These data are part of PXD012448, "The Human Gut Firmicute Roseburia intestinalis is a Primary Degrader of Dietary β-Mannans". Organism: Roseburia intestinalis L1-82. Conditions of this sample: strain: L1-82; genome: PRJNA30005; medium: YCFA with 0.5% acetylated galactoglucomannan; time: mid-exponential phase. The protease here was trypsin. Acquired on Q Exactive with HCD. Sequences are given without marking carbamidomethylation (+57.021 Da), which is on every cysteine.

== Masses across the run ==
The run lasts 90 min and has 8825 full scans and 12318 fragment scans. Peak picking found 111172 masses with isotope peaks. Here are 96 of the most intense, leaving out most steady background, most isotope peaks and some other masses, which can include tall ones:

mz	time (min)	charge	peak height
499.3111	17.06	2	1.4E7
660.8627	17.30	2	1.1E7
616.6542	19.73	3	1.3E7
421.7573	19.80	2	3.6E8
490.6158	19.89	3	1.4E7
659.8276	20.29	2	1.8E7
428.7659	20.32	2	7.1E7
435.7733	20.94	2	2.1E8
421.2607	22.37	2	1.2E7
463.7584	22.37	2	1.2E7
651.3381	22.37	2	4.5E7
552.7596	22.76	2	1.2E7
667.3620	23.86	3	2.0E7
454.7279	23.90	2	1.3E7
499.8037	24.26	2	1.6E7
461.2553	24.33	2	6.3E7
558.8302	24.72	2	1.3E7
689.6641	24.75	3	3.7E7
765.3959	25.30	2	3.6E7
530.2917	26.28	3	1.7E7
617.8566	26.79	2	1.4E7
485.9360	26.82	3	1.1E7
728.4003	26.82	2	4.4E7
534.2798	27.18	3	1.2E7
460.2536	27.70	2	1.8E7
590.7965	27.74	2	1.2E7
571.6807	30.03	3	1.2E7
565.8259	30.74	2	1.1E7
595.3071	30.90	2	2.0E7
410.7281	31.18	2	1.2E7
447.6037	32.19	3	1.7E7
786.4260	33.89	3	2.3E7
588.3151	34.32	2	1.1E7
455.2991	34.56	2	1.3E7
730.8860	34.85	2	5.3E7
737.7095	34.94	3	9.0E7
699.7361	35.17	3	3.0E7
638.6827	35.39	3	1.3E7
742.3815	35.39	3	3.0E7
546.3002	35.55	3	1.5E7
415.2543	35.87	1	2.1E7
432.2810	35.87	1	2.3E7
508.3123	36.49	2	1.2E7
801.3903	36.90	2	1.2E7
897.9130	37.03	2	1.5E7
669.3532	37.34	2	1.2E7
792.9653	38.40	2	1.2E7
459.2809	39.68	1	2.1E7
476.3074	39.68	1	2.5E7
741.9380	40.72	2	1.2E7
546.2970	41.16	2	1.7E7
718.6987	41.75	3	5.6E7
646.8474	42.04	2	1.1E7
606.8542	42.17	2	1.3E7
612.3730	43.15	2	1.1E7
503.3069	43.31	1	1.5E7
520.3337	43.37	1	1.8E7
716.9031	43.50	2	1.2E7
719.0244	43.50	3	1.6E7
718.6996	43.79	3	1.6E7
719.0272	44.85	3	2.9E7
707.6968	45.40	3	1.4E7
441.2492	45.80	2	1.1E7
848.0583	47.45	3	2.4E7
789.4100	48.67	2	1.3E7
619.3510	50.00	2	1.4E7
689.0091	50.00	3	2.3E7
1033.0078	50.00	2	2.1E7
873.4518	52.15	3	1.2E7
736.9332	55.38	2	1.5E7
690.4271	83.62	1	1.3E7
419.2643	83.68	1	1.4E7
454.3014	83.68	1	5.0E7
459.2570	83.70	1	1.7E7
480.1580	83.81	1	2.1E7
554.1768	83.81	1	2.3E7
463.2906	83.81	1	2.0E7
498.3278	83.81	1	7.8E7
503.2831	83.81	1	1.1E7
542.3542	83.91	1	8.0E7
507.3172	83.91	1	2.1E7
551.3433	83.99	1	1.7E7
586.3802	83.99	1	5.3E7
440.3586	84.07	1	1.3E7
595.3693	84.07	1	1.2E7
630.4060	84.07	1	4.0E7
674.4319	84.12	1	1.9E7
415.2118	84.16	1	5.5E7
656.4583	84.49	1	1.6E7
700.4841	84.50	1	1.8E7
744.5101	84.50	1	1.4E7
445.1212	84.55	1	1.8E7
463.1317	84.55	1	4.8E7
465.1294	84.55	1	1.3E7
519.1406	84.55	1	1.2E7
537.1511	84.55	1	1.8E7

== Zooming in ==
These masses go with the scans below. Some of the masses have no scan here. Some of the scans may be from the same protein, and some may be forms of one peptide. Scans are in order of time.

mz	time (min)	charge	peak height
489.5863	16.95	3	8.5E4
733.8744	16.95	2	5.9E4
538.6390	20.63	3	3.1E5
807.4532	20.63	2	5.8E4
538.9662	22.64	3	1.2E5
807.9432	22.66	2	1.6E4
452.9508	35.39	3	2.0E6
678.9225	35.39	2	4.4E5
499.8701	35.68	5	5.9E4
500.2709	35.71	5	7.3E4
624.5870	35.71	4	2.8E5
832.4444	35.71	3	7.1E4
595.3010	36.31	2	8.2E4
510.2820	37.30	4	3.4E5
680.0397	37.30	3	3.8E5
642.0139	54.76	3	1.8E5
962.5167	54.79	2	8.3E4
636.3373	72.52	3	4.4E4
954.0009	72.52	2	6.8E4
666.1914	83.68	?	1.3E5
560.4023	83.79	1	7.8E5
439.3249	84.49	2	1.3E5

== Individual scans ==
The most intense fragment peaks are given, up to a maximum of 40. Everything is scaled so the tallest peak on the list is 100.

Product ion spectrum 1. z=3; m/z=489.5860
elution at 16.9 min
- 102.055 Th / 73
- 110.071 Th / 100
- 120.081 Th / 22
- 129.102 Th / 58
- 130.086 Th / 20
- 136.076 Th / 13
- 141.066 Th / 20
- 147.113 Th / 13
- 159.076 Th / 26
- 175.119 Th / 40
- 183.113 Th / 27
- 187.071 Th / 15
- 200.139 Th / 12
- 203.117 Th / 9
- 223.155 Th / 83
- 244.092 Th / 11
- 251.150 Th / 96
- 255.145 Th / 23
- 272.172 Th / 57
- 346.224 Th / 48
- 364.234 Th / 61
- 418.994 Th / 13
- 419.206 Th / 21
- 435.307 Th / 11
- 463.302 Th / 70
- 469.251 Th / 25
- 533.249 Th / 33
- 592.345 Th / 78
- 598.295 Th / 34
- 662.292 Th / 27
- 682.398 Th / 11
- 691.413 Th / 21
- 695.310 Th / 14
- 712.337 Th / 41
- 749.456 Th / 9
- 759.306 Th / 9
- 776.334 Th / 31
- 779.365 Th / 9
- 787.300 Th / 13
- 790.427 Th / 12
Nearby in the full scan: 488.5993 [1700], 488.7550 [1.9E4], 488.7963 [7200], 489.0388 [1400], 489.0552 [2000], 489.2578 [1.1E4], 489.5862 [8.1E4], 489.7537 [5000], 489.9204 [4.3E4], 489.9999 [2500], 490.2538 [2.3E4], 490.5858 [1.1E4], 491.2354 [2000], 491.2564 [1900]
Assigned peaks: {"y1": 175.119, "y2": 272.172, "y3": 419.206, "y4": 533.249, "y5": 662.292, "y6": 776.334, "b2": 251.150, "b3": 364.234, "b4": 463.302, "b5": 592.345, "b6": 691.413, "b10++": 598.295, "y2-NH3": 255.145, "y4-CH4SO": 469.251, "y6-CH4SO": 712.337, "y6-NH3": 759.306, "b3-H2O": 346.224, "a2": 223.155, "a4": 435.307, "internal NE": 244.092, "imm E": 102.055, "imm H": 110.071}
Candidate: HIIVEVNENM[Oxidation]PR
ID confidence: 0.99
Source protein: Butyryl-CoA:acetate CoA-transferase (ROSINTL182_07121, C7GB37)

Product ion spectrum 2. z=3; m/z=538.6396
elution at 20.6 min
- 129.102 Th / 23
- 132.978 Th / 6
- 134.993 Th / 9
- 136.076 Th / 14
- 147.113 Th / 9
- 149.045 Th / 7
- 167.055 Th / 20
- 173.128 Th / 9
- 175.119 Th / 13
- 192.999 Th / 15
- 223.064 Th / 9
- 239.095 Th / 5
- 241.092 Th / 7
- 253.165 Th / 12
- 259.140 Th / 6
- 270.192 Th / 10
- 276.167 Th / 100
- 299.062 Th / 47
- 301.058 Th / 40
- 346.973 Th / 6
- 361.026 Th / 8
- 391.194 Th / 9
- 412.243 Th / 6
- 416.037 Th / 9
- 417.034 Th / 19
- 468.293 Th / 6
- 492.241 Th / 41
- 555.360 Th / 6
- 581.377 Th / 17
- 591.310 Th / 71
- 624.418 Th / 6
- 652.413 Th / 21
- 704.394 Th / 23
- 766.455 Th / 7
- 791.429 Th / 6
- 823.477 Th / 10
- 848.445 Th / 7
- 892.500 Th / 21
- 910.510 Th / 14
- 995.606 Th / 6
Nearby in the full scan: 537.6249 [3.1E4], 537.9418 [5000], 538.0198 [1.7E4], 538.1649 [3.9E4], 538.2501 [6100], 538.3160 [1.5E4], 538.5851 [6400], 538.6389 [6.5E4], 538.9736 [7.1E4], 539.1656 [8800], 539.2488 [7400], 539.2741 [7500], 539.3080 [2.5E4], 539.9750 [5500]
Assigned peaks: {"y1": 175.119, "y2": 276.167, "y3": 391.194, "y4": 492.241, "y5": 591.310, "y6": 704.394, "y7": 791.429, "y8": 848.445, "b2": 270.192, "b4": 468.293, "b5": 581.377, "b6": 652.413, "b7": 766.455, "b8": 823.477, "b8++": 412.243, "b9": 910.510, "y2-NH3": 259.140, "b2-NH3": 253.165, "b9-H2O": 892.500, "a6": 624.418}
Candidate: IRPTLANGSIVTDTR
ID confidence: 0.99
Source protein: Butyryl-CoA:acetate CoA-transferase (ROSINTL182_07121, C7GB37)

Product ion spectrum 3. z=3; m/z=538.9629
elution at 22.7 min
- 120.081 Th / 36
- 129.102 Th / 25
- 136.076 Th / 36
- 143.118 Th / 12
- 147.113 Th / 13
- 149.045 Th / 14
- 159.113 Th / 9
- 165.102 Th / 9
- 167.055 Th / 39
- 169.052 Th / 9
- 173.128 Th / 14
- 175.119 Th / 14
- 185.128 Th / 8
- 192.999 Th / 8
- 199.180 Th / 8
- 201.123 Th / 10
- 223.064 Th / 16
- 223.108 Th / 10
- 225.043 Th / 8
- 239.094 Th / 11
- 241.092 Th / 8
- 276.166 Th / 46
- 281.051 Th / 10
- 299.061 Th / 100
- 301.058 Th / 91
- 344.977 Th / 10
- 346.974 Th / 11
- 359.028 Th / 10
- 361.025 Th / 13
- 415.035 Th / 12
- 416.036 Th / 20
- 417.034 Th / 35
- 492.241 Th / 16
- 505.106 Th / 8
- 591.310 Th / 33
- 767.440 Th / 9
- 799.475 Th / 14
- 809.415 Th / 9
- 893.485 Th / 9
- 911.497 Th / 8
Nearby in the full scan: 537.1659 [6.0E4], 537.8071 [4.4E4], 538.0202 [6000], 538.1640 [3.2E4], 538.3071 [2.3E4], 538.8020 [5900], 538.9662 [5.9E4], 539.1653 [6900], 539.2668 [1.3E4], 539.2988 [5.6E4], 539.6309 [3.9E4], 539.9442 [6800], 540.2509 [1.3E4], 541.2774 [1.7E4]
Compared with scan 2, this peptide measures about 0.97 Da heavier. Recurring here: scan 2's y1, y2, y4 and y5. Moved by the same mass: scan 2's b7 to 767.440, b9 to 911.497.
Assigned peaks: {"y1": 175.119, "y2": 276.166, "y4": 492.241, "y5": 591.310, "b7": 767.440, "b9": 911.497, "b9-H2O": 893.485}
Candidate: IRPTLAN[Deamidated]GSIVTDTR
ID confidence: 0.85
Source protein: Butyryl-CoA:acetate CoA-transferase (ROSINTL182_07121, C7GB37)

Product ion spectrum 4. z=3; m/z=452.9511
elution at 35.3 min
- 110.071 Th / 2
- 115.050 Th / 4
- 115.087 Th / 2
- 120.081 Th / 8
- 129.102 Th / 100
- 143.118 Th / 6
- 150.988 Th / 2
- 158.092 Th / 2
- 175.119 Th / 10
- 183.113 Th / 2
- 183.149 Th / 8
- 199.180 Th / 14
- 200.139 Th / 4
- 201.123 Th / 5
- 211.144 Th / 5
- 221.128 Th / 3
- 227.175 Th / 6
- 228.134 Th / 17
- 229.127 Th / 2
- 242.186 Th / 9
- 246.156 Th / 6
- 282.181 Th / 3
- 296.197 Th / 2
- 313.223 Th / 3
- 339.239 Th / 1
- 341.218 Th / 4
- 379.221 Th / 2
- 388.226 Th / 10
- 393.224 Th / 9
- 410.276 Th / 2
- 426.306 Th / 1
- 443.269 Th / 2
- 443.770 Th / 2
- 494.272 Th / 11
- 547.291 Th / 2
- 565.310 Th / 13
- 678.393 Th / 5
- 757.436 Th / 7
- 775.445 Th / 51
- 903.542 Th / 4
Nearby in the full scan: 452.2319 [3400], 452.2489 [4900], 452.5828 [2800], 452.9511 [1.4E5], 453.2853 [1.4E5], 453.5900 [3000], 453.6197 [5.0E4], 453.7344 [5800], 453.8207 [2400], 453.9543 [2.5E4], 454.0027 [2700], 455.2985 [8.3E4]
Assigned peaks: {"y1": 175.119, "y2": 246.156, "y3": 393.224, "y4": 494.272, "y5": 565.310, "y6": 678.393, "y7": 775.445, "y7++": 388.226, "y8": 903.542, "b2": 115.050, "b3": 228.134, "b4": 341.218, "y1-NH3": 158.092, "y2-NH3": 229.127, "y7-H2O": 757.436, "y7-H2O++": 379.221, "y8-H2O++": 443.269, "a3": 200.139, "a4": 313.223, "internal PL-CO": 183.149, "internal IL-CO": 199.180, "internal PL": 211.144, "internal IL": 227.175, "internal LK": 242.186, "internal PLA": 282.181, "internal LKP": 339.239, "internal KPLA": 410.276, "imm F": 120.081, "y8-H2O++ M+1": 443.770}
Candidate: GGILLKPLATFAR
ID confidence: 0.99
Source protein: Butyryl-CoA:acetate CoA-transferase (ROSINTL182_07121, C7GB37)

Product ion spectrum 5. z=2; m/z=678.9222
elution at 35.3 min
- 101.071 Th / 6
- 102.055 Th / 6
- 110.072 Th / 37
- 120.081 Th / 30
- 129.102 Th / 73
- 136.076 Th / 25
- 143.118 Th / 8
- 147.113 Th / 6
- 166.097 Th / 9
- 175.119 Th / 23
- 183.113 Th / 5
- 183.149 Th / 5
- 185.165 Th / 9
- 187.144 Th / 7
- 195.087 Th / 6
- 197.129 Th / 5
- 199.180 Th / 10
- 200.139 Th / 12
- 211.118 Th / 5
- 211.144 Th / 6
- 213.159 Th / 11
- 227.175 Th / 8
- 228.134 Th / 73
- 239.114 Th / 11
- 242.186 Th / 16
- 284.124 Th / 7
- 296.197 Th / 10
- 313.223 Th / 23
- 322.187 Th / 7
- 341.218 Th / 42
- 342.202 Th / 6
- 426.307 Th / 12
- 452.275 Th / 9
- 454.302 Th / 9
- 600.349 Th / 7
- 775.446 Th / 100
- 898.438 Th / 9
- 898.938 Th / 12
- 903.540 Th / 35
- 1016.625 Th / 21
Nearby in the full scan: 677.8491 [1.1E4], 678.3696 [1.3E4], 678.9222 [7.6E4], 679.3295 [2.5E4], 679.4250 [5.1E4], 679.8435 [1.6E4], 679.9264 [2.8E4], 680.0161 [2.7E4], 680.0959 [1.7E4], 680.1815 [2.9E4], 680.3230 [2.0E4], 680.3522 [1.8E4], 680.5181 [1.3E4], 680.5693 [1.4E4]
The same neutral mass as scan 4, at another charge and at about the same time. The peaks in common include that scan's b3, b4, y1, y7 and y8.
Assigned peaks: {"y1": 175.119, "y7": 775.446, "y8": 903.540, "y8++": 452.275, "y9": 1016.625, "b3": 228.134, "b4": 341.218, "b5": 454.302, "a3": 200.139, "a4": 313.223, "a5": 426.307, "internal PL-CO": 183.149, "internal IL-CO": 199.180, "internal PL": 211.144, "internal IL": 227.175, "internal LK": 242.186, "imm F": 120.081}
Candidate: GGILLKPLATFAR
ID confidence: 0.90
Source protein: Butyryl-CoA:acetate CoA-transferase (ROSINTL182_07121, C7GB37)

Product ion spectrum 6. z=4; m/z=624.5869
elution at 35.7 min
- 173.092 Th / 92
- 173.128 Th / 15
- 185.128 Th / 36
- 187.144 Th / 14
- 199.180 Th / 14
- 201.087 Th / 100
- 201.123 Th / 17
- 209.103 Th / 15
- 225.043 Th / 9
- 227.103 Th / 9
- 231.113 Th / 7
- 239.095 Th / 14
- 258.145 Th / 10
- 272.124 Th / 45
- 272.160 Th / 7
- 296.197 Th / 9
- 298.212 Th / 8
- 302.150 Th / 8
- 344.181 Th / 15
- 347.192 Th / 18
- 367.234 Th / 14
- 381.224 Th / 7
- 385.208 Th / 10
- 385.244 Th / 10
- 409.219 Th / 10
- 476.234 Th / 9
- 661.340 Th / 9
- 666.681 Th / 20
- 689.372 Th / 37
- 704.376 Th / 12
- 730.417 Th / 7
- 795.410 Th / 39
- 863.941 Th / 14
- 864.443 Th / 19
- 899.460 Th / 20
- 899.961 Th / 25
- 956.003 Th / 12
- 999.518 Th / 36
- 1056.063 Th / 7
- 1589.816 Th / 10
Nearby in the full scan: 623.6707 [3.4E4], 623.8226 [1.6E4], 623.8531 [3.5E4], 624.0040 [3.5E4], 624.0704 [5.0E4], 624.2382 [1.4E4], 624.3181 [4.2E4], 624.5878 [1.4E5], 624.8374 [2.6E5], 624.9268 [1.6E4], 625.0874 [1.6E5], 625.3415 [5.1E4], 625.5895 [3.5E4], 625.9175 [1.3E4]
Assigned peaks: {"y3": 347.192, "y4": 476.234, "y11++": 689.372, "y13": 1589.816, "y13++": 795.410, "y14++": 863.941, "y15++": 899.460, "y16++": 956.003, "y17++": 999.518, "y17+++": 666.681, "y18++": 1056.063, "y18+++": 704.376, "b2": 201.087, "b3": 272.124, "b4": 385.208, "y2-H2O": 258.145, "a2": 173.092, "internal IS-CO": 173.128, "internal AL": 185.128, "internal IS": 201.123, "internal AH": 209.103, "internal SIA": 272.160, "internal ALI": 298.212, "internal ALIS": 385.244, "internal SIAH": 409.219, "y14++ M+1": 864.443, "y15++ M+1": 899.961}
Candidate: AEALISIAHPDFRDELIKEAEK
ID confidence: 0.99
Source protein: Butyryl-CoA:acetate CoA-transferase (ROSINTL182_07121, C7GB37)

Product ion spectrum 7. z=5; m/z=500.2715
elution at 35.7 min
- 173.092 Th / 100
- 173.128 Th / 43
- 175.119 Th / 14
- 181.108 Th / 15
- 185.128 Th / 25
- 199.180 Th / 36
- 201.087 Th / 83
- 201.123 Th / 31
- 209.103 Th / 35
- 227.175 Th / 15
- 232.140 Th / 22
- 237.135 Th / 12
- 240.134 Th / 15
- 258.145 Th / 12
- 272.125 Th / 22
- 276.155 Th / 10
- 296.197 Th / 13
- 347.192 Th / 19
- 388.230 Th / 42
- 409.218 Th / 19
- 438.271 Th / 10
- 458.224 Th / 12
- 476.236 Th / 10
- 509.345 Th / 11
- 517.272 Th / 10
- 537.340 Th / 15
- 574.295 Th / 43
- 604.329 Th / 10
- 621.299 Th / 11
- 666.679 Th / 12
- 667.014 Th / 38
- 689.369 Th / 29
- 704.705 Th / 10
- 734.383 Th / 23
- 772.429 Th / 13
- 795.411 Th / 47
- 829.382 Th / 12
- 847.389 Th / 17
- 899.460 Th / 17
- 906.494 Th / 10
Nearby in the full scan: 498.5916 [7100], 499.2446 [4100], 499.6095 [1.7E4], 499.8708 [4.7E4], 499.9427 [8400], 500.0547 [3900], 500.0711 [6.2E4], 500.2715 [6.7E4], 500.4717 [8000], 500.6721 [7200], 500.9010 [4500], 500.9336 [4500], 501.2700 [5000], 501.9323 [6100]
Assigned peaks: {"y2": 276.155, "y3": 347.192, "y4": 476.236, "y5": 604.329, "y11++": 689.369, "y13++": 795.411, "y15++": 899.460, "y17+++": 666.679, "b2": 201.087, "b3": 272.125, "b9": 906.494, "y2-H2O": 258.145, "y4-H2O": 458.224, "a2": 173.092, "internal IS-CO": 173.128, "internal AH-CO": 181.108, "internal AL": 185.128, "internal LI-CO": 199.180, "internal IS": 201.123, "internal AH": 209.103, "internal LI": 227.175, "internal SIAH": 409.218, "y17+++ M+1": 667.014}
Candidate: AEALISIAHPDFRDELIKEAEK picked at isotope +2
ID confidence: 0.90
Source protein: Butyryl-CoA:acetate CoA-transferase (ROSINTL182_07121, C7GB37)

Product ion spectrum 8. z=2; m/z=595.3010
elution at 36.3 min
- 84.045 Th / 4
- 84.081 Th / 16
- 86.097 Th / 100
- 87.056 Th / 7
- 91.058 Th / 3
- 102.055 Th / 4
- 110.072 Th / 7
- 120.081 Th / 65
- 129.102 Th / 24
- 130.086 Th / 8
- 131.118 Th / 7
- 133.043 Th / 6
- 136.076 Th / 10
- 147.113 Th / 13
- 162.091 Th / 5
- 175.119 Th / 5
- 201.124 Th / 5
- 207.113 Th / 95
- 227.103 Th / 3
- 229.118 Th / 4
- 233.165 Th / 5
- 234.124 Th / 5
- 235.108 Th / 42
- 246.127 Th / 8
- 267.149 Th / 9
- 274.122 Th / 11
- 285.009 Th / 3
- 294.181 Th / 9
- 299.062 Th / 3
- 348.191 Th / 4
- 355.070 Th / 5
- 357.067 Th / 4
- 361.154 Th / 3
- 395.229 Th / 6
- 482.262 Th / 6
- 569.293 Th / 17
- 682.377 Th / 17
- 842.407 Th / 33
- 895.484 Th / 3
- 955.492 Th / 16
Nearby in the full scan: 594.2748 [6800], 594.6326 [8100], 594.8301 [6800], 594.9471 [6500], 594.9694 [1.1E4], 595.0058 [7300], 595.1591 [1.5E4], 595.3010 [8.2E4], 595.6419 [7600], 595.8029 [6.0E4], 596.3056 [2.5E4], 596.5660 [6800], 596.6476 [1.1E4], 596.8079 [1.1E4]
Assigned peaks: {"y1": 147.113, "y2": 294.181, "y3": 395.229, "y4": 482.262, "y5": 569.293, "y6": 682.377, "y7": 842.407, "y8": 955.492, "b2": 235.108, "b3": 348.191, "y1-H2O": 129.102, "y1-NH3": 130.086, "a2": 207.113, "internal LS": 201.124, "internal IC-CO": 246.127, "internal IC": 274.122, "internal CLS": 361.154, "imm K-NH3": 84.081, "imm L/I": 86.097, "imm F": 120.081, "imm C(cam)": 133.043}
Candidate: SFICLSSTFK
ID confidence: 0.99
Source protein: Butyryl-CoA:acetate CoA-transferase (ROSINTL182_07121, C7GB37)

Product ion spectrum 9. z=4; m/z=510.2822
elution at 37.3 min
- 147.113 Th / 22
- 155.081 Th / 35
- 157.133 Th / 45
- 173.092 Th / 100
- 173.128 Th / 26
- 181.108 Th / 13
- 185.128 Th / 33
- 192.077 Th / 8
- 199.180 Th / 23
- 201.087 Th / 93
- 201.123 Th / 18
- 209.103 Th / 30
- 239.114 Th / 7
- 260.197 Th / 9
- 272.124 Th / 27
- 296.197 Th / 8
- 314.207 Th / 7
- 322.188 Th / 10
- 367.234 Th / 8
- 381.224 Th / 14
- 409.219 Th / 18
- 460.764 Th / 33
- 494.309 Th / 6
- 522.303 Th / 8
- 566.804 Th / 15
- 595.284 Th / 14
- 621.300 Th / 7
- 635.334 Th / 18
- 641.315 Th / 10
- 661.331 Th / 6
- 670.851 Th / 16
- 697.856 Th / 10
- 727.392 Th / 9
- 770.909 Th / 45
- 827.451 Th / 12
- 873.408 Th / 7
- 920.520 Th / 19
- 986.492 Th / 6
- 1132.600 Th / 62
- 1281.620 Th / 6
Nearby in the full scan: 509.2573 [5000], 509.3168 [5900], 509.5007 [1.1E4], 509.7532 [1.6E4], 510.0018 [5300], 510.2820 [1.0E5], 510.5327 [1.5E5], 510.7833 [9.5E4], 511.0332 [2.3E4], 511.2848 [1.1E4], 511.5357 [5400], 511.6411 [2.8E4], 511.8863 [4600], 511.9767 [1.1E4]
Against scan 6, this peptide measures about 457.22 Da lighter. Recurring here: that scan's b2 and b3. Shifted by that mass, divided by the ion's charge: scan 6's y11++ to 460.764 (y7++ here), y13 to 1132.600 (y9 here), y13++ to 566.804 (y9++ here), y14++ to 635.334 (y10++ here), y15++ to 670.851 (y11++ here).
Assigned peaks: {"y1": 147.113, "y2": 260.197, "y7": 920.520, "y7++": 460.764, "y9": 1132.600, "y9++": 566.804, "y10++": 635.334, "y11++": 670.851, "y12++": 727.392, "y13++": 770.909, "y14++": 827.451, "b2": 201.087, "b3": 272.124, "a2": 173.092, "internal AL-CO": 157.133, "internal IS-CO": 173.128, "internal AH-CO": 181.108, "internal AL": 185.128, "internal IS": 201.123, "internal AH": 209.103, "internal LIS-H2O": 296.197, "internal LIS": 314.207, "internal IAH": 322.188, "internal SIAH": 409.219}
Candidate: AEALISIAHPDFRDELIK
ID confidence: 0.99
Source protein: Butyryl-CoA:acetate CoA-transferase (ROSINTL182_07121, C7GB37)

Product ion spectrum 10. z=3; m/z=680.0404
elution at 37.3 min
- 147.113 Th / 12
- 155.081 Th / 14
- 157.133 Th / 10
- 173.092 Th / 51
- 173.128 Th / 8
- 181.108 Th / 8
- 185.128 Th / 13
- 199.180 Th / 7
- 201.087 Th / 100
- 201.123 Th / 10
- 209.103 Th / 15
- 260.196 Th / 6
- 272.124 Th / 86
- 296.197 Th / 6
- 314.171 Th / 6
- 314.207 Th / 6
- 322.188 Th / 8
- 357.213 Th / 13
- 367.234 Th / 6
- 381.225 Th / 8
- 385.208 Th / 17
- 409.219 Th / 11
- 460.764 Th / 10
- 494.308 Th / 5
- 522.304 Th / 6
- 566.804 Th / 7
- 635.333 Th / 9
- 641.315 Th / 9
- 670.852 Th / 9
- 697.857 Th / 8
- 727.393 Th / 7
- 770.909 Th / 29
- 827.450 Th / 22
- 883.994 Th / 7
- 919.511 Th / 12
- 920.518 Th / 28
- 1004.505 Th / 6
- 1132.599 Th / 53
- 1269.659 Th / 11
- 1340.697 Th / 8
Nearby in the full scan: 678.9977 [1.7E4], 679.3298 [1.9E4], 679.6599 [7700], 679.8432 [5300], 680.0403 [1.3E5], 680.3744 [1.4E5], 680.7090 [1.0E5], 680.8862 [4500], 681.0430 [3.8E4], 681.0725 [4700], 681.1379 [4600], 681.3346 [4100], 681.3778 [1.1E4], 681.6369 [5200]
The same neutral mass as scan 9, at another charge and at about the same time. Recurring here: scan 9's y7++, y9, y9++, y10++, y11++, y12++, y13++ and y14++.
Assigned peaks: {"y1": 147.113, "y2": 260.196, "y7": 920.518, "y7++": 460.764, "y9": 1132.599, "y9++": 566.804, "y10": 1269.659, "y10++": 635.333, "y11": 1340.697, "y11++": 670.852, "y12++": 727.393, "y13++": 770.909, "y14++": 827.450, "y15++": 883.994, "y16++": 919.511, "b2": 201.087, "b3": 272.124, "b4": 385.208, "a2": 173.092, "a4": 357.213, "internal AL-CO": 157.133, "internal IS-CO": 173.128, "internal AH-CO": 181.108, "internal AL": 185.128, "internal IS": 201.123, "internal AH": 209.103, "internal LIS-H2O": 296.197, "internal EAL": 314.171, "internal LIS": 314.207, "internal IAH": 322.188, "internal SIAH": 409.219}
Candidate: AEALISIAHPDFRDELIK
ID confidence: 0.99
Source protein: Butyryl-CoA:acetate CoA-transferase (ROSINTL182_07121, C7GB37)

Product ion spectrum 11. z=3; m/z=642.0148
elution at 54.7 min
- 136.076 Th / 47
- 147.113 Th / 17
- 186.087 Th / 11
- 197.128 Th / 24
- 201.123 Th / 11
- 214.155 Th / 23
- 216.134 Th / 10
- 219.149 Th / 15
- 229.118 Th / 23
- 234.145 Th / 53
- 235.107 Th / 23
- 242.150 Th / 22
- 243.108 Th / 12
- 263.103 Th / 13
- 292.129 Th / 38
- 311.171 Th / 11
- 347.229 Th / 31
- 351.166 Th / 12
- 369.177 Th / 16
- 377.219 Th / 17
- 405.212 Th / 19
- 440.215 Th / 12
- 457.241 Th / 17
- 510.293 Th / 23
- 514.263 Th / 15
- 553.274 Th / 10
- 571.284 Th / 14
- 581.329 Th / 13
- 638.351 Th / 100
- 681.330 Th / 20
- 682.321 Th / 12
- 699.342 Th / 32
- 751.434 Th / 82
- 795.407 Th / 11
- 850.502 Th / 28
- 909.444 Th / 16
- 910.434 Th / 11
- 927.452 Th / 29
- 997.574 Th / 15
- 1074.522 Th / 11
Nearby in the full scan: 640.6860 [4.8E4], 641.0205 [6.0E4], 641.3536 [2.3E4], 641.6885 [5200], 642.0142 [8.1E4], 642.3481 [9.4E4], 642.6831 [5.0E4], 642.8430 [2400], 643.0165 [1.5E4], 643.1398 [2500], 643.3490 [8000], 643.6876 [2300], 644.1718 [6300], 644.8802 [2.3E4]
Assigned peaks: {"y1": 147.113, "y2": 234.145, "y3": 347.229, "y4": 510.293, "y5": 581.329, "y6": 638.351, "y7": 751.434, "y8": 850.502, "y9": 997.574, "b2": 242.150, "b5": 457.241, "b6": 514.263, "b7": 571.284, "b8": 699.342, "b10": 927.452, "b11": 1074.522, "y2-H2O": 216.134, "b3-H2O": 311.171, "b4-NH3": 369.177, "b5-NH3": 440.215, "b7-H2O": 553.274, "b8-H2O": 681.330, "b8-NH3": 682.321, "b10-H2O": 909.444, "b10-NH3": 910.434, "a2": 214.155, "internal GQ": 186.087, "internal IS": 201.123, "internal LD": 229.118, "internal AY": 235.107, "internal GGQ": 243.108, "internal DF": 263.103, "internal GAY": 292.129, "internal LGAY": 405.212, "imm Y": 136.076}
Candidate: QISGAGGQLDFVLGAYLSK
ID confidence: 0.99
Source protein: Butyryl-CoA:acetate CoA-transferase (ROSINTL182_07121, C7GB37)

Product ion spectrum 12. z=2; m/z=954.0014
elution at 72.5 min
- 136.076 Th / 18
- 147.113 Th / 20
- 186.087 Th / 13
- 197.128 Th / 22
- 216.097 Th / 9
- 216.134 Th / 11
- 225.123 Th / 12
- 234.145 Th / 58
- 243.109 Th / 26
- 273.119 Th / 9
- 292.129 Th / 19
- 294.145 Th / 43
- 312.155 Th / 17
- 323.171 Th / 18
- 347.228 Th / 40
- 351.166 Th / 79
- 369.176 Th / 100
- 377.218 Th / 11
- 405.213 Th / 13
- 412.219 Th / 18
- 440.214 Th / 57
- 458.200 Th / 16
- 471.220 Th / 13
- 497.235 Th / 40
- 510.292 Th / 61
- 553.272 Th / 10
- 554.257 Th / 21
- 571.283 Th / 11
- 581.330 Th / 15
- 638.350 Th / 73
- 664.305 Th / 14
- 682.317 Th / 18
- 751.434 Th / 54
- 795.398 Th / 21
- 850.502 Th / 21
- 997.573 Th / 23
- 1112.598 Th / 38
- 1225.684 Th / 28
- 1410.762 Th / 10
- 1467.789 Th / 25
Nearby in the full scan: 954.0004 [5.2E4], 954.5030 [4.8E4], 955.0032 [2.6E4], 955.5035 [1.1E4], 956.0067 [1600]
Compared with scan 11, the neutral mass is about 17.03 Da lighter. Shared peaks include scan 11's y2, y3, y4, y5, y6, y7, y8 and y9. Shifted by that mass: scan 11's b5 to 440.214, b6 to 497.235, b7 to 554.257, b8 to 682.317.
Assigned peaks: {"y1": 147.113, "y2": 234.145, "y3": 347.228, "y4": 510.292, "y5": 581.330, "y6": 638.350, "y7": 751.434, "y8": 850.502, "y9": 997.573, "y10": 1112.598, "y11": 1225.684, "y13": 1410.762, "y14": 1467.789, "b2": 225.123, "b3": 312.155, "b4": 369.176, "b5": 440.214, "b6": 497.235, "b7": 554.257, "b8": 682.317, "b9": 795.398, "y2-H2O": 216.134, "b3-H2O": 294.145, "b4-H2O": 351.166, "b8-H2O": 664.305, "a2": 197.128, "a5": 412.219, "internal GQ": 186.087, "internal SGA": 216.097, "internal GGQ": 243.109, "internal SGAG": 273.119, "internal GAY": 292.129, "internal LGAY": 405.213, "imm Y": 136.076}
Candidate: [Gln->pyro-Glu]-QISGAGGQLDFVLGAYLSK
ID confidence: 0.99
Source protein: Butyryl-CoA:acetate CoA-transferase (ROSINTL182_07121, C7GB37)

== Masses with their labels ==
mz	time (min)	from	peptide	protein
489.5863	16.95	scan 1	HIIVEVNENM[Oxidation]PR	Butyryl-CoA:acetate CoA-transferase (C7GB37)
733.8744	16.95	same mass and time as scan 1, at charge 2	HIIVEVNENM[Oxidation]PR	Butyryl-CoA:acetate CoA-transferase (C7GB37)
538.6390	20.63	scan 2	IRPTLANGSIVTDTR	Butyryl-CoA:acetate CoA-transferase (C7GB37)
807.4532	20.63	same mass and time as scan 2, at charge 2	IRPTLANGSIVTDTR	Butyryl-CoA:acetate CoA-transferase (C7GB37)
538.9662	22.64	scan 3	IRPTLAN[Deamidated]GSIVTDTR	Butyryl-CoA:acetate CoA-transferase (C7GB37)
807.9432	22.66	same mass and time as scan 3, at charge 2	IRPTLAN[Deamidated]GSIVTDTR	Butyryl-CoA:acetate CoA-transferase (C7GB37)
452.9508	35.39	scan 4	GGILLKPLATFAR	Butyryl-CoA:acetate CoA-transferase (C7GB37)
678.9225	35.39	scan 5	GGILLKPLATFAR	Butyryl-CoA:acetate CoA-transferase (C7GB37)
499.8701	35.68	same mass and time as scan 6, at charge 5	AEALISIAHPDFRDELIKEAEK	Butyryl-CoA:acetate CoA-transferase (C7GB37)
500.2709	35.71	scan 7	AEALISIAHPDFRDELIKEAEK picked at isotope +2	Butyryl-CoA:acetate CoA-transferase (C7GB37)
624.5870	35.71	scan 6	AEALISIAHPDFRDELIKEAEK	Butyryl-CoA:acetate CoA-transferase (C7GB37)
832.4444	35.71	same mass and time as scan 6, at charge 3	AEALISIAHPDFRDELIKEAEK	Butyryl-CoA:acetate CoA-transferase (C7GB37)
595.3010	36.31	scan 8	SFICLSSTFK	Butyryl-CoA:acetate CoA-transferase (C7GB37)
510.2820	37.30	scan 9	AEALISIAHPDFRDELIK	Butyryl-CoA:acetate CoA-transferase (C7GB37)
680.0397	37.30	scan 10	AEALISIAHPDFRDELIK	Butyryl-CoA:acetate CoA-transferase (C7GB37)
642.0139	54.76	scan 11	QISGAGGQLDFVLGAYLSK	Butyryl-CoA:acetate CoA-transferase (C7GB37)
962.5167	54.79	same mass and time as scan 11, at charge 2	QISGAGGQLDFVLGAYLSK	Butyryl-CoA:acetate CoA-transferase (C7GB37)
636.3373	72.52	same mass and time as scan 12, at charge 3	[Gln->pyro-Glu]-QISGAGGQLDFVLGAYLSK	Butyryl-CoA:acetate CoA-transferase (C7GB37)
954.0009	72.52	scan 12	[Gln->pyro-Glu]-QISGAGGQLDFVLGAYLSK	Butyryl-CoA:acetate CoA-transferase (C7GB37)
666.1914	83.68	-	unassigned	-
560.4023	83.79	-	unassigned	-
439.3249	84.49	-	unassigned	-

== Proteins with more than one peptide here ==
- Scans 1, 2, 3, 4, 5, 6, 7, 8, 9, 10, 11 and 12: 7 peptides of Butyryl-CoA:acetate CoA-transferase (ROSINTL182_07121, C7GB37). These scans cover residues 68-80, 162-173, 348-366, 370-379, 389-403 and 427-448 of its 458 residues.